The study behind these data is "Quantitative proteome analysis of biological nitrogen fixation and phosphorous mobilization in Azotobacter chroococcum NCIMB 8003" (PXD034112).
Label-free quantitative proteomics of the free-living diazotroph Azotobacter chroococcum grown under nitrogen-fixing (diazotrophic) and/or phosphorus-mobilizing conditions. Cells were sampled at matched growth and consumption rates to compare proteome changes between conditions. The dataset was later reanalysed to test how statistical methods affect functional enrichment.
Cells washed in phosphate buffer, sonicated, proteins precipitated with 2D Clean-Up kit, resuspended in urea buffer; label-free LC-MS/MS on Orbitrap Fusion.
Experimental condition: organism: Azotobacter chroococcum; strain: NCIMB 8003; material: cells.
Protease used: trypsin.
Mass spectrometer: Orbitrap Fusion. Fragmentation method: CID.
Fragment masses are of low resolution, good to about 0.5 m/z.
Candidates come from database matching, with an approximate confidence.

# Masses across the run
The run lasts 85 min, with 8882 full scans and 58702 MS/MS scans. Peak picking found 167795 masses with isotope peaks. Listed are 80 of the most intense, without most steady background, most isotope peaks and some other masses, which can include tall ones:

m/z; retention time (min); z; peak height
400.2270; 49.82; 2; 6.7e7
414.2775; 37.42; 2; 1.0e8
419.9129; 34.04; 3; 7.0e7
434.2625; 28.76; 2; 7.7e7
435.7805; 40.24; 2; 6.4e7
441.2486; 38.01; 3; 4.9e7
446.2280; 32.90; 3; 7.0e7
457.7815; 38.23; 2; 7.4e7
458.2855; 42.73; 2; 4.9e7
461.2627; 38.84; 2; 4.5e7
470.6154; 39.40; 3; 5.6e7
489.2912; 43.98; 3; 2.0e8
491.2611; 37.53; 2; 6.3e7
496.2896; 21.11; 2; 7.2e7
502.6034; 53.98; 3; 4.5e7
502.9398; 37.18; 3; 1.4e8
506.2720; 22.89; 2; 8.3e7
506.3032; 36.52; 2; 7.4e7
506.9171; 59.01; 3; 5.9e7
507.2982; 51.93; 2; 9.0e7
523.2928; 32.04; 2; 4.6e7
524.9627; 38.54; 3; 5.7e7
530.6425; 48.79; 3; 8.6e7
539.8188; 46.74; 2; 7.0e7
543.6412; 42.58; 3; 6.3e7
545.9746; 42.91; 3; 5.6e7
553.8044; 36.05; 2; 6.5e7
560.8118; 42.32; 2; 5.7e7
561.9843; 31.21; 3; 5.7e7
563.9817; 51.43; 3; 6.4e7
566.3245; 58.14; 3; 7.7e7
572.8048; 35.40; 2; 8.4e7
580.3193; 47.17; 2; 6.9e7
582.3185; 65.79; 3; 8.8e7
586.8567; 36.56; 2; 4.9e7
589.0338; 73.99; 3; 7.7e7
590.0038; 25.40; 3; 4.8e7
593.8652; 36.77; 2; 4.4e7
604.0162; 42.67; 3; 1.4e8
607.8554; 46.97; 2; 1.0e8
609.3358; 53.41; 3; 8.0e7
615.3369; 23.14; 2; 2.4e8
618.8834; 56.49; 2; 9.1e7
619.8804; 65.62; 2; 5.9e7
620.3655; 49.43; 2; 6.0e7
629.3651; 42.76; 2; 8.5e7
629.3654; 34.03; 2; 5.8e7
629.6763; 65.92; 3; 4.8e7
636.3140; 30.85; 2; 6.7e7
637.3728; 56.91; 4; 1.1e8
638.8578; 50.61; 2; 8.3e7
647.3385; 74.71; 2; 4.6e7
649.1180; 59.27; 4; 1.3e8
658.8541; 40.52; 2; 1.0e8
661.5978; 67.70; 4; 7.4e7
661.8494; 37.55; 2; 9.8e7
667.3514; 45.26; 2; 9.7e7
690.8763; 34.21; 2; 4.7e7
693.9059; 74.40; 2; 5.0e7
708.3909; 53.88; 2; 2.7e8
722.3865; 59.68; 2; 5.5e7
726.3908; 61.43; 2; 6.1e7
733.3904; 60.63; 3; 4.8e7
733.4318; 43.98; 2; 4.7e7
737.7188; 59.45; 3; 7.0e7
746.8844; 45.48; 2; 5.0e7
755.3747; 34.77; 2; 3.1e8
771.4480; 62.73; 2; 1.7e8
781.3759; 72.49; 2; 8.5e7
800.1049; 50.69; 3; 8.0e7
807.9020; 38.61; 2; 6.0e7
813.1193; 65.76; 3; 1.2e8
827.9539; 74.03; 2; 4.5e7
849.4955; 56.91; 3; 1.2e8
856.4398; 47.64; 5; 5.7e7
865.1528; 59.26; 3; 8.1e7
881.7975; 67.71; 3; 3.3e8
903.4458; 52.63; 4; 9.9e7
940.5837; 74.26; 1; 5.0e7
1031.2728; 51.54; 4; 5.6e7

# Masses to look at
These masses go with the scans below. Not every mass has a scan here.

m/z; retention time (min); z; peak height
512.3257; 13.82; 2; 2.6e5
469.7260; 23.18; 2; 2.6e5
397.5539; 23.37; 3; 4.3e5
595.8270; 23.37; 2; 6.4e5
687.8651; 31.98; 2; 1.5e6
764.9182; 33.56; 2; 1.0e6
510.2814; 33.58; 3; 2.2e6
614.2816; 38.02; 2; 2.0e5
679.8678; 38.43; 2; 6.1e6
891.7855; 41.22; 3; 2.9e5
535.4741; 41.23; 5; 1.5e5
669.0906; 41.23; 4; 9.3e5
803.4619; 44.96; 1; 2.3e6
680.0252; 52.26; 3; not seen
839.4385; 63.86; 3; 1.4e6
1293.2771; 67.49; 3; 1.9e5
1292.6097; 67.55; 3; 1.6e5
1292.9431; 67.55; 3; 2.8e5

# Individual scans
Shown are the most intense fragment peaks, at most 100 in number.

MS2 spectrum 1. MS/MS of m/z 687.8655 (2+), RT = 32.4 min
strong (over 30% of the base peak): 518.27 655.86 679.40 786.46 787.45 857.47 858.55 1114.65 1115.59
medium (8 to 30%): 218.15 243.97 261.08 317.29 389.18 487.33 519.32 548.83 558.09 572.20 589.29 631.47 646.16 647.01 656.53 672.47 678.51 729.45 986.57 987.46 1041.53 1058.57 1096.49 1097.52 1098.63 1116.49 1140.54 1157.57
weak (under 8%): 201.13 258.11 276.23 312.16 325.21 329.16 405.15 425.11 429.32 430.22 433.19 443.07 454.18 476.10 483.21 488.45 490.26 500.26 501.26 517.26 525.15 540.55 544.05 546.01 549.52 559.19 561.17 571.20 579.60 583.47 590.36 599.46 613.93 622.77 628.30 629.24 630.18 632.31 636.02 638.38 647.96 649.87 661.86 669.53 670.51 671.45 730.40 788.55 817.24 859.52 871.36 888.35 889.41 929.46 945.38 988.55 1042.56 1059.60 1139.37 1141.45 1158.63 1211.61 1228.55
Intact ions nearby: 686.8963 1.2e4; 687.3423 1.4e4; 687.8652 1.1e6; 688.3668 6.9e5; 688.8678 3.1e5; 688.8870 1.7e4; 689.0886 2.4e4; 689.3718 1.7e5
Assignments: 218.15 y2 +AK | 317.29 y3 +V | 487.33 y5 +GL | 672.47 y7 +NA | 729.45 y8 +G | 786.46 y9 +G | 857.47 y10 +A | 429.32 y10^2+ | 986.57 y11 +E | 1114.65 y12 +Q | 558.09 y12^2+ | 631.47 y13^2+ +M(ox) | 261.08 b2 +LM(ox) | 389.18 b3 +Q | 518.27 b4 +E | 589.29 b5 +A | 888.35 b9 | 945.38 b10 +G | 1058.57 b11 +L | 1157.57 b12 +V | 1228.55 b13 +A | 201.13 y2-NH3 | 1097.52 y12-NH3 | 548.83 y12-H2O^2+ | 500.26 b4-H2O | 501.26 b4-NH3 | 571.20 b5-H2O | 572.20 b5-NH3 | 628.30 b6-H2O | 629.24 b6-NH3 | 871.36 b9-NH3 | 1041.53 b11-NH3 | 1140.54 b12-NH3 | 1211.61 b13-NH3 | 490.26 a4 | 488.45 y5 iso1 | 519.32 b4 iso1 | 590.36 b5 iso1 | 730.40 y8 iso1 | 787.45 y9 iso1 | 858.55 y10 iso1 | 987.46 y11 iso1 | 1042.56 b11-NH3 iso1 | 1059.60 b11 iso1 | 1098.63 y12-NH3 iso1 | 1115.59 y12 iso1 | 1141.45 b12-NH3 iso1 | 1158.63 b12 iso1
Interpretation: LM(ox)QEAGGNAGLVAK
Confidence in the match: 99%

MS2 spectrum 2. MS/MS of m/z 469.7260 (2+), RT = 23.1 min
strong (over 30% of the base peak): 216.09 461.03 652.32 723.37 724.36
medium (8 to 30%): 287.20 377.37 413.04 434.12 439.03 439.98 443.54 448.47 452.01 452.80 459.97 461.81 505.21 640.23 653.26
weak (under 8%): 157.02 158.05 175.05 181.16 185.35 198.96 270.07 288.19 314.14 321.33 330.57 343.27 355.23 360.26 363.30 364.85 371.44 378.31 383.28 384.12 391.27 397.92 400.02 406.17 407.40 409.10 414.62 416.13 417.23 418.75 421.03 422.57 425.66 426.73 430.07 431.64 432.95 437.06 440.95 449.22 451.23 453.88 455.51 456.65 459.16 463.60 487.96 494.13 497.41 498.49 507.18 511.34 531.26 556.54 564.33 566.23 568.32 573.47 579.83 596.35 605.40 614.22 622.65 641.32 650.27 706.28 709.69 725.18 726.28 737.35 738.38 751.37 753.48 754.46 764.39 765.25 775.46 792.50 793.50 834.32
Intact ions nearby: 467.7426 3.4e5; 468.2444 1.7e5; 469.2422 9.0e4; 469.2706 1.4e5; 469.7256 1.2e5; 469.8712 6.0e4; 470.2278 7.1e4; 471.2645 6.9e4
Assignments: 175.05 y1 +R | 391.27 y3 +TD | 505.21 y4 +N | 652.32 y5 +F | 723.37 y6 +A | 216.09 b2 +SQ | 287.20 b3 +A | 434.12 b4 +F | 764.39 b7 +NTD | 706.28 y6-NH3 | 270.07 b3-NH3 | 531.26 b5-NH3 | 461.03 prec-H2O^2+ | 653.26 y5 iso1 | 724.36 y6 iso1 | 765.25 b7 iso1
Interpretation: SQAFNTDR
Confidence in the match: 99%

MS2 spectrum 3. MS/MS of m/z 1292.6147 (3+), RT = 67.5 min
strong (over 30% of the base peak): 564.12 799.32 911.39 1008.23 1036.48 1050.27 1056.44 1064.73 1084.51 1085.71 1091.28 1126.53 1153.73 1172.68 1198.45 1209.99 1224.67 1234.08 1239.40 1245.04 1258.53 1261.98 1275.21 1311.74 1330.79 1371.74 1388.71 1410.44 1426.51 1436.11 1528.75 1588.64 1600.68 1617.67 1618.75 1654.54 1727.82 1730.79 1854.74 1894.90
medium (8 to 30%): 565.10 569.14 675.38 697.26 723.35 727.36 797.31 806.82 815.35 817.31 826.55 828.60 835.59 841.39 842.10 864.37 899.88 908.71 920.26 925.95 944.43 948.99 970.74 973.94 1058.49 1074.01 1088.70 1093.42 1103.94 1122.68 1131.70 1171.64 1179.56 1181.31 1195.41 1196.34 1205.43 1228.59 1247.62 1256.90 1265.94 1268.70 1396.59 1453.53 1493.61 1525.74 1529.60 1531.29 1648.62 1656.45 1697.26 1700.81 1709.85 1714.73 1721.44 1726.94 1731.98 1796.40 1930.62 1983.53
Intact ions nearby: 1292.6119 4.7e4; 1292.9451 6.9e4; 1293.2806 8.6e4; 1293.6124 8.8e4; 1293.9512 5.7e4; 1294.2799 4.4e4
Assignments: 564.12 y6 | 727.36 y7 +Y | 841.39 y8 +N | 1084.51 y10 +NE | 1198.45 y11 +N | 1311.74 y12 +L | 1426.51 y13 +D | 828.60 y15^2+ +QT | 1854.74 y17 +QA | 1245.04 y22^2+ | 1531.29 y27^2+ | 1588.64 y28^2+ +D | 815.35 b7 | 944.43 b8 +E | 1058.49 b9 +N | 1171.64 b10 +L | 1258.53 b11 +S | 1617.67 b14 +ETE | 1730.79 b15 +L | 1396.59 b24^2+ | 1453.53 b25^2+ +N | 797.31 b7-H2O | 1726.94 y16 or b30-H2O^2+ | 1618.75 b14 iso1 | 1731.98 b15 iso1
Interpretation: EKEDVVDENLSETELYQQAQTDLNNENYSAATSK
Confidence in the match: 99%

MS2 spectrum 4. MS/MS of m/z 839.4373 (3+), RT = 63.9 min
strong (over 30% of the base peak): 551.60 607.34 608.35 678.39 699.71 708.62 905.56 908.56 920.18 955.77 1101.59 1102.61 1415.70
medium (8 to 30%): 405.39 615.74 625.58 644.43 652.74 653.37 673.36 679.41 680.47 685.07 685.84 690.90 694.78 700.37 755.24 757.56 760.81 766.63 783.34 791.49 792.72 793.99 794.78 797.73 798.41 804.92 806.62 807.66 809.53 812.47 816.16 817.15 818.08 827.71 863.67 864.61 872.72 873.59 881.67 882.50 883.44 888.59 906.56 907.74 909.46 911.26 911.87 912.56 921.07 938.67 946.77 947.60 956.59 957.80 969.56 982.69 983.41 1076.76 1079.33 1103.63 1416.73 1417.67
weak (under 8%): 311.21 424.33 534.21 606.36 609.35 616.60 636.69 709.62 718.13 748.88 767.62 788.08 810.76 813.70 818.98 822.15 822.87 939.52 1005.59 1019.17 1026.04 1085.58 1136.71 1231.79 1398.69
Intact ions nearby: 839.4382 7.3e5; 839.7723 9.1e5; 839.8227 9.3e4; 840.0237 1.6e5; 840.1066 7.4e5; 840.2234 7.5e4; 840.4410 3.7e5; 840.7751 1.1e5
Assignments: 607.34 y5 | 678.39 y6 +A | 791.49 y7 +L | 905.56 y8 +N | 1101.59 y10 +PV | 551.60 y10^2+ | 818.08 y15^2+ | 783.34 b8 | 882.50 b9 +V | 969.56 b10 +S | 1415.70 b14 | 708.62 b14^2+ | 806.62 b16^2+ +PV | 863.67 b17^2+ +N | 920.18 b18^2+ +L | 955.77 b19^2+ +A | 1085.58 b21^2+ +PY | 1398.69 b14-NH3 | 608.35 y5 iso1 | 679.41 y6 iso1 | 883.44 b9 iso1 | 906.56 y8 iso1 | 1102.61 y10 iso1 | 1416.73 b14 iso1
Interpretation: LGFAHGAEVSFNGQPVNLAPYTAR
Confidence in the match: 99%

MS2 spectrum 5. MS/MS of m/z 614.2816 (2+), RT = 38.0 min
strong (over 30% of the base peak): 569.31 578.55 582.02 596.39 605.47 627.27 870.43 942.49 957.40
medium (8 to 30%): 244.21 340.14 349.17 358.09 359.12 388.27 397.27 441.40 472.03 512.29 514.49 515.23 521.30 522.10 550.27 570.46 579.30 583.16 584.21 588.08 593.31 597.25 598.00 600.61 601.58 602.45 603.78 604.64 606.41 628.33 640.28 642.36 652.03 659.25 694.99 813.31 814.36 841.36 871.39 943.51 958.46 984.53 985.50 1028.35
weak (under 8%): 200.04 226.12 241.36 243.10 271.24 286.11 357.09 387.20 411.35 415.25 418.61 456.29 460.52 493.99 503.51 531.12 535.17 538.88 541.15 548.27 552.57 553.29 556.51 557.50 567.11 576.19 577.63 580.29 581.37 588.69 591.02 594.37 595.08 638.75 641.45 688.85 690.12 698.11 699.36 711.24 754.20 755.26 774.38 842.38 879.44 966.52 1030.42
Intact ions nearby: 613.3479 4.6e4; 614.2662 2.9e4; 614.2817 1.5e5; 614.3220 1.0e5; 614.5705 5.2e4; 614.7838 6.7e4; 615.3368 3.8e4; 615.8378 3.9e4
Assignments: 349.17 y3 +SSR | 512.29 y4 +Y | 627.27 y5 +D | 813.31 y6 +W | 870.43 y7 +G | 957.40 y8 +S | 1028.35 y9 +A | 550.27 y10^2+ +A | 200.04 b3 +AGA | 271.24 b4 +A | 358.09 b5 +S | 415.25 b6 +G | 879.44 b9 +WDY | 966.52 b10 +S | 340.14 b5-H2O | 397.27 b6-H2O | 243.10 a4 | 387.20 a6 | 605.47 prec-H2O^2+ | 628.33 y5 iso1 | 814.36 y6 iso1 | 871.39 y7 iso1 | 958.46 y8 iso1
Interpretation: AGAASGWDYSSR
Confidence in the match: 99%

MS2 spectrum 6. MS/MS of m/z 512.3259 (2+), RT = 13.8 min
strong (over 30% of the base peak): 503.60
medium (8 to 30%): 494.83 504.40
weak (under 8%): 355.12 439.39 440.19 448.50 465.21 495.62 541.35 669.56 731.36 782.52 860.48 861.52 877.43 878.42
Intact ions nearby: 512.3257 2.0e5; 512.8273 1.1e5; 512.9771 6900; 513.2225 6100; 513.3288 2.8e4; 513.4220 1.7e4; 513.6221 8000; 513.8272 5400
Assignments: 541.35 y4 | 669.56 y5 +K | 782.52 y6 +I | 448.50 y7^2+ +L | 878.42 y7-NH3 | 503.60 prec-H2O^2+
Interpretation: QLIKHKEK
Confidence in the match: 99%

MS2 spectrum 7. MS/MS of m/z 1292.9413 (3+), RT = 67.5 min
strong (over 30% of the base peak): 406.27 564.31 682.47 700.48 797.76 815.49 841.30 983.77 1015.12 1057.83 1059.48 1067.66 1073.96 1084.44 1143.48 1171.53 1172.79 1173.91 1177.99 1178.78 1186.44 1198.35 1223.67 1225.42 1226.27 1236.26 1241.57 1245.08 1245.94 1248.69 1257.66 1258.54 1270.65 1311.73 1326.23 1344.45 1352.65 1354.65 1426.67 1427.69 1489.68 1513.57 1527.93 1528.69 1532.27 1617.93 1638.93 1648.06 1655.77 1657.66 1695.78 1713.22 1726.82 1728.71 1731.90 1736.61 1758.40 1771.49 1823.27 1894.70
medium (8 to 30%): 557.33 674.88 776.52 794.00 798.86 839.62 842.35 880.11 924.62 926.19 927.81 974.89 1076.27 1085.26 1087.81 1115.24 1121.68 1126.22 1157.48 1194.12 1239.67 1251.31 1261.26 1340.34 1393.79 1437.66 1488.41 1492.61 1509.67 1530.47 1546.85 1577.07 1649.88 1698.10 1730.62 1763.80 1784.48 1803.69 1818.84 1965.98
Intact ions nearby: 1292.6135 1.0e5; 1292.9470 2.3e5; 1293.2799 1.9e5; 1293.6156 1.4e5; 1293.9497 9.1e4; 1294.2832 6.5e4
Assignments: 406.27 y4 | 564.31 y6 +SA | 841.30 y8 +NY | 1084.44 y10 +NE | 1311.73 y12 +LN | 1426.67 y13 +D | 1655.77 y15 +QT | 1726.82 y16 +A | 927.81 y17^2+ +Q | 1073.96 y19^2+ +YQ | 1245.08 y22^2+ +TEL | 700.48 b6 | 815.49 b7 +D | 1171.53 b10 +ENL | 1258.54 b11 +S | 1771.49 b31^2+ | 1085.26 y10 iso1 | 1427.69 y13 iso1
Interpretation: EKEDVVDENLSETELYQQAQTDLNNENYSAATSK as its M+1 isotope
Confidence in the match: 70%
Not ruled out: EKEDVVDEN(deam)LSETELYQQAQTDLNNENYSAATSK (confidence 15%); another sequence or form (confidence 15%)

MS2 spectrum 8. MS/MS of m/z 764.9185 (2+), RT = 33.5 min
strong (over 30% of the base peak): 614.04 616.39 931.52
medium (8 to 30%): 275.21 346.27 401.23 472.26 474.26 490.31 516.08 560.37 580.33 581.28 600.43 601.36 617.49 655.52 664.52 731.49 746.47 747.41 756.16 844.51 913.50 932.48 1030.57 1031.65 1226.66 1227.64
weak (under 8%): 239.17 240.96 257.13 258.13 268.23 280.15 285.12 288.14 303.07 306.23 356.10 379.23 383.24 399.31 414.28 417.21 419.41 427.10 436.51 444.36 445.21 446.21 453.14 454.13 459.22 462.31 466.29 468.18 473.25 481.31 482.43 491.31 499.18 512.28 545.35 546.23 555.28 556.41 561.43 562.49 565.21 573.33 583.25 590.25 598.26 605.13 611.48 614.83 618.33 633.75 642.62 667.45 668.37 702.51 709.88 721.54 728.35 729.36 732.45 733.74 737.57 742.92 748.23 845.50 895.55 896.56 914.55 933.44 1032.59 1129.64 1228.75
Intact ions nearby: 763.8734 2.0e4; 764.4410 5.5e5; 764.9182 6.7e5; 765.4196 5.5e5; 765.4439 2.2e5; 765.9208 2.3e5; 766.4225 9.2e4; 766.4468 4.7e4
Assignments: 417.21 y3 +NKR | 474.26 y4 +G | 545.35 y5 +A | 616.39 y6 +A | 731.49 y7 +D | 844.51 y8 +I | 931.52 y9 +S | 1030.57 y10 +V | 516.08 y10^2+ | 1129.64 y11 +V | 614.04 y12^2+ +P | 664.52 y13^2+ +T | 303.07 b3 +SNT | 598.26 b6 +PVV | 913.50 b9 +SID | 399.31 y3-H2O | 655.52 y13-H2O^2+ | 285.12 b3-H2O | 383.24 b4-NH3 | 481.31 b5-H2O | 580.33 b6-H2O | 667.45 b7-H2O | 668.37 b7-NH3 | 895.55 b9-H2O | 275.21 a3 | 1226.66 b13 or y12 | 756.16 prec-H2O^2+ | 546.23 y5 iso1 | 617.49 y6 iso1 | 732.45 y7 iso1 | 845.50 y8 iso1 | 932.48 y9 iso1 | 1031.65 y10 iso1
Interpretation: SNTPVVSIDAAGNKR
Confidence in the match: 99%

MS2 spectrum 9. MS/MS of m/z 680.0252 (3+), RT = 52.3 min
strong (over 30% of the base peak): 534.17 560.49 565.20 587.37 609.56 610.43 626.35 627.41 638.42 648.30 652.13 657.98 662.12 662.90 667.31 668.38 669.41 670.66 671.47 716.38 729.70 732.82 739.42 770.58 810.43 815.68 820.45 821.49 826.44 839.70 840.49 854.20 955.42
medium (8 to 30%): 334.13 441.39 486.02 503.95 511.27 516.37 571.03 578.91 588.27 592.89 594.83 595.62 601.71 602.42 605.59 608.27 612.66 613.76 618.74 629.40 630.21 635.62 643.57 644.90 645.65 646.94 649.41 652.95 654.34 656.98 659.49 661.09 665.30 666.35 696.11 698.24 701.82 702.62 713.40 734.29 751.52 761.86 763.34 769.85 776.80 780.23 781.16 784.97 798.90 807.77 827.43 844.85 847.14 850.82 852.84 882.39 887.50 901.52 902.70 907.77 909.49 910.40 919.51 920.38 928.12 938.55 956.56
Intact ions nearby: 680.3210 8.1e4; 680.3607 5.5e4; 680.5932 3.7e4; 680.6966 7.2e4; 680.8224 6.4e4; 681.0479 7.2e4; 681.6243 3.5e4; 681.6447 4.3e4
Assignments: 648.30 y6 | 763.34 y7 +D | 820.45 y8 +G | 919.51 y9 +V | 565.20 y11^2+ +PL | 646.94 y12^2+ +Y | 909.49 b8 | 503.95 b9^2+ +P | 560.49 b10^2+ +L | 638.42 b12^2+ +VG | 696.11 b13^2+ +D | 649.41 y6 iso1
Interpretation: VHMAHIGYPLVGDPVYGGR
Confidence in the match: 90%

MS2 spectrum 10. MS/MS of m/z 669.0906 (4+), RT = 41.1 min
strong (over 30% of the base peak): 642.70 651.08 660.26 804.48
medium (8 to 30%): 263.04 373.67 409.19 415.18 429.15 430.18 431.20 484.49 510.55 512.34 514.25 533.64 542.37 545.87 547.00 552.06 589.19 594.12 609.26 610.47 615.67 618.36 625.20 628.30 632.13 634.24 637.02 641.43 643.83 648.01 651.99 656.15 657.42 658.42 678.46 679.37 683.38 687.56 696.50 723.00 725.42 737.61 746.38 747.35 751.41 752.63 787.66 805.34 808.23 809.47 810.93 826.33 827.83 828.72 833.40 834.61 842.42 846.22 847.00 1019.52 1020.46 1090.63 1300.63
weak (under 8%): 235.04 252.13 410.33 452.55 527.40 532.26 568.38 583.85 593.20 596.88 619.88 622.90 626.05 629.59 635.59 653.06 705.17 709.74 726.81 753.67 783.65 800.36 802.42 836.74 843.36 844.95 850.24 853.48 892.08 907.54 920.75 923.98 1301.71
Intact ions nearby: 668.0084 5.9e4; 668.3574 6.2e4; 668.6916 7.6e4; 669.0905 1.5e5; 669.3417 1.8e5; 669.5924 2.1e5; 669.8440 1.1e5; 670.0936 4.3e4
Assignments: 409.19 y3 +YVK | 609.26 y5 +AE | 746.38 y6 +H | 373.67 y6^2+ | 833.40 y7 +S | 1019.52 y8 +W | 1090.63 y9 +A | 545.87 y9^2+ | 1300.63 y11 +PL | 651.08 y11^2+ | 787.66 y14^2+ +TAT | 252.13 b2 +HN | 415.18 b3 +Y | 514.25 b4 +V | 637.02 b12^2+ | 687.56 b13^2+ +T | 827.83 b16^2+ +PLA | 235.04 b2-NH3 | 678.46 b13-H2O^2+ or y19^3+ | 747.35 y6 iso1 | 1020.46 y8 iso1 | 1301.71 y11 iso1
Interpretation: HNYVKGEGTNTATPLAWSHAEYVK
Confidence in the match: 99%

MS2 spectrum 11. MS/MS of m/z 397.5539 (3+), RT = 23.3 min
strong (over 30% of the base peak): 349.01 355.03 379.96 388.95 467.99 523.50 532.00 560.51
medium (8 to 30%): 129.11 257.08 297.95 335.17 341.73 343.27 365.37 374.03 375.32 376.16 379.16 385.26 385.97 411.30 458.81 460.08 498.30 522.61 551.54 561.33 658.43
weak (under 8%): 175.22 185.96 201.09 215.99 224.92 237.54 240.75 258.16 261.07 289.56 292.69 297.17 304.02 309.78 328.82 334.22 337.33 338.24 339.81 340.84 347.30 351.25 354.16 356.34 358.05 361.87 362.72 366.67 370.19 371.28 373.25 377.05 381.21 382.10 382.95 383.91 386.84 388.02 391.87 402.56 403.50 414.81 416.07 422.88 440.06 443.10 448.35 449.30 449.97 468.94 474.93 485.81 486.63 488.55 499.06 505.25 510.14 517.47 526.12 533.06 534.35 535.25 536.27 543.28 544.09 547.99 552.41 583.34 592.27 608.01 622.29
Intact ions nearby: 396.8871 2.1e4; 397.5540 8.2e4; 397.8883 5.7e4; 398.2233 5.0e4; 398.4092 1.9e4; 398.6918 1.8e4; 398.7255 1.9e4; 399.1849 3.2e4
Assignments: 175.22 y1 +R | 335.17 y2 +C(cam) | 535.25 y4 +SL | 592.27 y5 +G | 411.30 y7^2+ +KT | 467.99 y8^2+ +I | 532.00 y9^2+ +Q | 355.03 y9^3+ | 560.51 y10^2+ +G | 374.03 y10^3+ | 129.11 b2 +AG | 257.08 b3 +Q | 370.19 b4 +I | 498.30 b5 +K | 551.54 y10-H2O^2+
Interpretation: AGQIKTGSLC(cam)R
Confidence in the match: 99%

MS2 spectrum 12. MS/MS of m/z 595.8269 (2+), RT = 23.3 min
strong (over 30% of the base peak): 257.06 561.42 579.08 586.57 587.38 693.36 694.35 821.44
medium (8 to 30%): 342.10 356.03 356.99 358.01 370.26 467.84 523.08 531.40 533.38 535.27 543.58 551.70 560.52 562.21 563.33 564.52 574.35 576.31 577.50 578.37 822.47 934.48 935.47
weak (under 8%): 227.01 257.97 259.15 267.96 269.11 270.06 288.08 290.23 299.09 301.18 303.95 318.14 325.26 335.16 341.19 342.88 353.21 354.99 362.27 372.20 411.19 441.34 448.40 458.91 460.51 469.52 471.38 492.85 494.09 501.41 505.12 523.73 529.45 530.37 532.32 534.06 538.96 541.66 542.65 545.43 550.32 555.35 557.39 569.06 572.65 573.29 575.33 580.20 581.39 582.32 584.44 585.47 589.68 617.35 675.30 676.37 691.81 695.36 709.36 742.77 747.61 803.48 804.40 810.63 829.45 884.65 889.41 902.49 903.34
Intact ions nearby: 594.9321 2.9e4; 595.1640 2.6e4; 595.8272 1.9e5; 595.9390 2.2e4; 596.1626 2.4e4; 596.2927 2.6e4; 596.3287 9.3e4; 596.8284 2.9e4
The same neutral mass as scan 11, at another charge and at about the same time. The peaks in common include that scan's b3, b4, y2, y4, y8^2+ and y10^2+.
Assignments: 335.16 y2 +C(cam)R | 535.27 y4 +SL | 693.36 y6 +TG | 821.44 y7 +K | 934.48 y8 +I | 467.84 y8^2+ | 560.52 y10^2+ +GQ | 257.06 b3 +AGQ | 370.26 b4 +I | 318.14 y2-NH3 | 574.35 y5-H2O | 675.30 y6-H2O | 353.21 b4-NH3 | 581.39 b6-H2O | 586.57 prec-H2O^2+ | 694.35 y6 iso1 | 822.47 y7 iso1
Interpretation: AGQIKTGSLC(cam)R
Confidence in the match: 99%

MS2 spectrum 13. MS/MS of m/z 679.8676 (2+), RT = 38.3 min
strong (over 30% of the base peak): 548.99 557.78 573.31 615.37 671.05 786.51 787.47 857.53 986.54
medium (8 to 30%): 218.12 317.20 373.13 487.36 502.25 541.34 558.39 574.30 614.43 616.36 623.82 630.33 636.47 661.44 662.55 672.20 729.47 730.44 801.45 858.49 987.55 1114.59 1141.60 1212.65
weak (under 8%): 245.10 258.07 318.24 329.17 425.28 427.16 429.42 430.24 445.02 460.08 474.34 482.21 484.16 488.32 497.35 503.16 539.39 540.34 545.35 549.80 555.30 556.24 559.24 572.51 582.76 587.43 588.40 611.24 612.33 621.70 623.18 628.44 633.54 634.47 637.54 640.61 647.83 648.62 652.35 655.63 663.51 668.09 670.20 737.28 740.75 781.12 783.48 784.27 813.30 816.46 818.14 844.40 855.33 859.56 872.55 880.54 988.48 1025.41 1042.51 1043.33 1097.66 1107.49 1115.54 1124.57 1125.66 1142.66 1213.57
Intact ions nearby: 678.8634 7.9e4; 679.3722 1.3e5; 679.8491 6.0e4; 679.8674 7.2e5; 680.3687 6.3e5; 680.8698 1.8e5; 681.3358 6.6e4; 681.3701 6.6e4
Compared with scan 1, the neutral mass is about 16.00 Da lighter. Recurring here: scan 1's y3, y5, y8, y9, y10, y11, y12 and y12^2+. Shifted by that mass: scan 1's b2 to 245.10, b3 to 373.13, b4 to 502.25, b5 to 573.31, b9 to 872.55.
Assignments: 218.12 y2 +AK | 317.20 y3 +V | 430.24 y4 +L | 487.36 y5 +G | 558.39 y6 +A | 729.47 y8 +GN | 786.51 y9 +G | 857.53 y10 +A | 986.54 y11 +E | 1114.59 y12 +Q | 557.78 y12^2+ | 245.10 b2 +LM | 373.13 b3 +Q | 502.25 b4 +E | 573.31 b5 +A | 630.33 b6 +G | 801.45 b8 +GN | 872.55 b9 +A | 1042.51 b11 +GL | 1141.60 b12 +V | 1212.65 b13 +A | 540.34 y6-H2O | 541.34 y6-NH3 | 1097.66 y12-NH3 | 548.99 y12-H2O^2+ | 614.43 y13-H2O^2+ | 484.16 b4-H2O | 555.30 b5-H2O | 556.24 b5-NH3 | 855.33 b9-NH3 | 1025.41 b11-NH3 | 1124.57 b12-NH3 | 474.34 a4 | 545.35 a5 | 844.40 a9 | 671.05 prec-H2O^2+ | 488.32 y5 iso1 | 503.16 b4 iso1 | 559.24 y6 iso1 | 574.30 b5 iso1 | 730.44 y8 iso1 | 787.47 y9 iso1 | 858.49 y10 iso1 | 987.55 y11 iso1 | 1043.33 b11 iso1 | 1115.54 y12 iso1 | 1125.66 b12-NH3 iso1 | 1142.66 b12 iso1 | 1213.57 b13 iso1
Interpretation: LMQEAGGNAGLVAK
Confidence in the match: 99%

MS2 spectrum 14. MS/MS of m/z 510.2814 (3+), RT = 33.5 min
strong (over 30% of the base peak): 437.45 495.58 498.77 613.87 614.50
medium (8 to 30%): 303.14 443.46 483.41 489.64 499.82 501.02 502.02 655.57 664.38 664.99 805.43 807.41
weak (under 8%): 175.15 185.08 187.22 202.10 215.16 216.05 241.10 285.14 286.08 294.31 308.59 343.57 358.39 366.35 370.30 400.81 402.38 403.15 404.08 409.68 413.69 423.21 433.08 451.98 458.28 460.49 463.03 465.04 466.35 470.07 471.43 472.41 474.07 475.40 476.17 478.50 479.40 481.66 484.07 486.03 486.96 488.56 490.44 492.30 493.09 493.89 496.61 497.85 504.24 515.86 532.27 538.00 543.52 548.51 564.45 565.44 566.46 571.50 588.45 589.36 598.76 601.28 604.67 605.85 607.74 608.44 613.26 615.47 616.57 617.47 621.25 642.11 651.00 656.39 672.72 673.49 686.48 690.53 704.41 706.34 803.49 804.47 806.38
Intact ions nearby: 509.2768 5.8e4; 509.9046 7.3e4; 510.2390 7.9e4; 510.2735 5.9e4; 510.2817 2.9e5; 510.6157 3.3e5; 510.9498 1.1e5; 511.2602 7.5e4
Assignments: 664.38 y13^2+ | 443.46 y13^3+ | 202.10 b2 +SN | 655.57 y13-H2O^2+ | 303.14 y2 or b3 | 613.87 y12^2+ or b13^2+
Interpretation: SNTPVVSIDAAGNKR
Confidence in the match: 98%

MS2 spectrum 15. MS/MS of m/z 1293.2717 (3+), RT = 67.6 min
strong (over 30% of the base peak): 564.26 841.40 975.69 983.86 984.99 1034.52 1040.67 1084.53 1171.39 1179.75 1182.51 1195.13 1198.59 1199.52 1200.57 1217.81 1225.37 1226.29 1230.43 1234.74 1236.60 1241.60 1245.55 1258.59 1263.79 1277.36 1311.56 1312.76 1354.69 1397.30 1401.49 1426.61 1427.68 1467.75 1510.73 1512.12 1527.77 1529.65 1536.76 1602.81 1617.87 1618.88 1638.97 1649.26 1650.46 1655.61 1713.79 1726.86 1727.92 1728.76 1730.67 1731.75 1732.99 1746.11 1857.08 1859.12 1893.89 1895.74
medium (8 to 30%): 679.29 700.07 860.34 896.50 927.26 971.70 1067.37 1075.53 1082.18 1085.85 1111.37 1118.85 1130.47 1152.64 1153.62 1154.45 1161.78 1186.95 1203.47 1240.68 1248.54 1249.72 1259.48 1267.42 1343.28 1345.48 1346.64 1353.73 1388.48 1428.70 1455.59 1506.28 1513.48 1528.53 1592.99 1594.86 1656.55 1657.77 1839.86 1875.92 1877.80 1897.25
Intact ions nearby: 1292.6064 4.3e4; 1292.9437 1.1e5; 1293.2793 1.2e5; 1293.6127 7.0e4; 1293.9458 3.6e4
Assignments: 564.26 y6 | 841.40 y8 +NY | 1084.53 y10 +NE | 1199.52 y11 +N(deam) | 1427.68 y13 +DL | 1130.47 y20^2+ | 1195.13 y21^2+ +E | 1245.55 y22^2+ +T | 1353.73 y24^2+ +SE | 1638.97 y29^2+ | 1746.11 y31^2+ +DV | 1258.59 b11 | 1893.89 b16 | 1075.53 b18^2+ +QQ | 1111.37 b19^2+ +A | 1397.30 b24^2+ | 1875.92 b16-H2O | 1200.57 y11 iso1 | 1259.48 b11 iso1 | 1428.70 y13 iso1
Interpretation: EKEDVVDENLSETELYQQAQTDLN(deam)NENYSAATSK as its M+1 isotope
Confidence in the match: 45%
Not ruled out: EKEDVVDENLSETELYQQAQTDLNN(deam)ENYSAATSK as its M+1 isotope (confidence 15%); EKEDVVDENLSETELYQQAQ(deam)TDLNNENYSAATSK as its M+1 isotope (confidence 10%); EKEDVVDENLSETELYQ(deam)QAQTDLNNENYSAATSK as its M+1 isotope (confidence 10%); another sequence or form (confidence 20%)

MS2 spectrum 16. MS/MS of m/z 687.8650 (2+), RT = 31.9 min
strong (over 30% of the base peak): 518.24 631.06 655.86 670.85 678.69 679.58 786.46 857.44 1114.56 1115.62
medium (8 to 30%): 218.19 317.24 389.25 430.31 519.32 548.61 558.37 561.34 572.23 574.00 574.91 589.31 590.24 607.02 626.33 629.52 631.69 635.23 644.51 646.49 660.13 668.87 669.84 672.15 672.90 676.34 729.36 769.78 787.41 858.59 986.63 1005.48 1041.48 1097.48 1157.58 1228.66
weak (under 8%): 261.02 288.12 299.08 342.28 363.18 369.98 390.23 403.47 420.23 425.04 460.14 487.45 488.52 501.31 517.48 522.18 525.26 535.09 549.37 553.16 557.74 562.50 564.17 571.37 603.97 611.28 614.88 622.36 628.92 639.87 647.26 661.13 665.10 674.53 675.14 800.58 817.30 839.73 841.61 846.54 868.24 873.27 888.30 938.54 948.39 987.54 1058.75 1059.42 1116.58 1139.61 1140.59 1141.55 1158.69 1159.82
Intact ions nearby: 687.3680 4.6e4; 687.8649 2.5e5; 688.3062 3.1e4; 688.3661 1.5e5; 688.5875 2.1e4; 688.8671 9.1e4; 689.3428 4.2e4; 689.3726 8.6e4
The same precursor as scan 1. Shared peaks include that scan's y2, y3, y5, y8, y9, y10, y11 and y12.
Assignments: 218.19 y2 +AK | 317.24 y3 +V | 430.31 y4 +L | 487.45 y5 +G | 558.37 y6 +A | 729.36 y8 +GN | 786.46 y9 +G | 857.44 y10 +A | 986.63 y11 +E | 1114.56 y12 +Q | 389.25 b3 +LM(ox)Q | 518.24 b4 +E | 589.31 b5 +A | 817.30 b8 +GGN | 1157.58 b12 | 1228.66 b13 +A | 501.31 b4-NH3 | 571.37 b5-H2O | 572.23 b5-NH3 | 1041.48 b11-NH3 | 1139.61 b12-H2O | 1140.59 b12-NH3 | 561.34 a5 | 678.69 prec-H2O^2+ | 519.32 b4 iso1 | 590.24 b5 iso1 | 787.41 y9 iso1 | 858.59 y10 iso1 | 987.54 y11 iso1 | 1115.62 y12 iso1 | 1158.69 b12 iso1
Interpretation: LM(ox)QEAGGNAGLVAK
Confidence in the match: 99%

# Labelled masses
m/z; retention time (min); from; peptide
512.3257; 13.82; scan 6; QLIKHKEK
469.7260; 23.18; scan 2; SQAFNTDR
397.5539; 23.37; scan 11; AGQIKTGSLC(cam)R
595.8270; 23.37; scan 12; AGQIKTGSLC(cam)R
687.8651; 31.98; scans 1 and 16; LM(ox)QEAGGNAGLVAK
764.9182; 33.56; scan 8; SNTPVVSIDAAGNKR
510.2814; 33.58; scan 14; SNTPVVSIDAAGNKR
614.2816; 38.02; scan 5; AGAASGWDYSSR
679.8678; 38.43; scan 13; LMQEAGGNAGLVAK
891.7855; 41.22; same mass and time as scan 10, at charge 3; HNYVKGEGTNTATPLAWSHAEYVK
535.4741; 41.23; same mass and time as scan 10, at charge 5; HNYVKGEGTNTATPLAWSHAEYVK
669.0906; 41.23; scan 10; HNYVKGEGTNTATPLAWSHAEYVK
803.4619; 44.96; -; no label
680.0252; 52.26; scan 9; VHMAHIGYPLVGDPVYGGR
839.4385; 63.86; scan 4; LGFAHGAEVSFNGQPVNLAPYTAR
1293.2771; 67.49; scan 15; EKEDVVDENLSETELYQQAQTDLN(deam)NENYSAATSK as its M+1 isotope (only a guess)
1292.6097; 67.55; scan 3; EKEDVVDENLSETELYQQAQTDLNNENYSAATSK
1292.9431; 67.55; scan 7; EKEDVVDENLSETELYQQAQTDLNNENYSAATSK as its M+1 isotope (modification uncertain)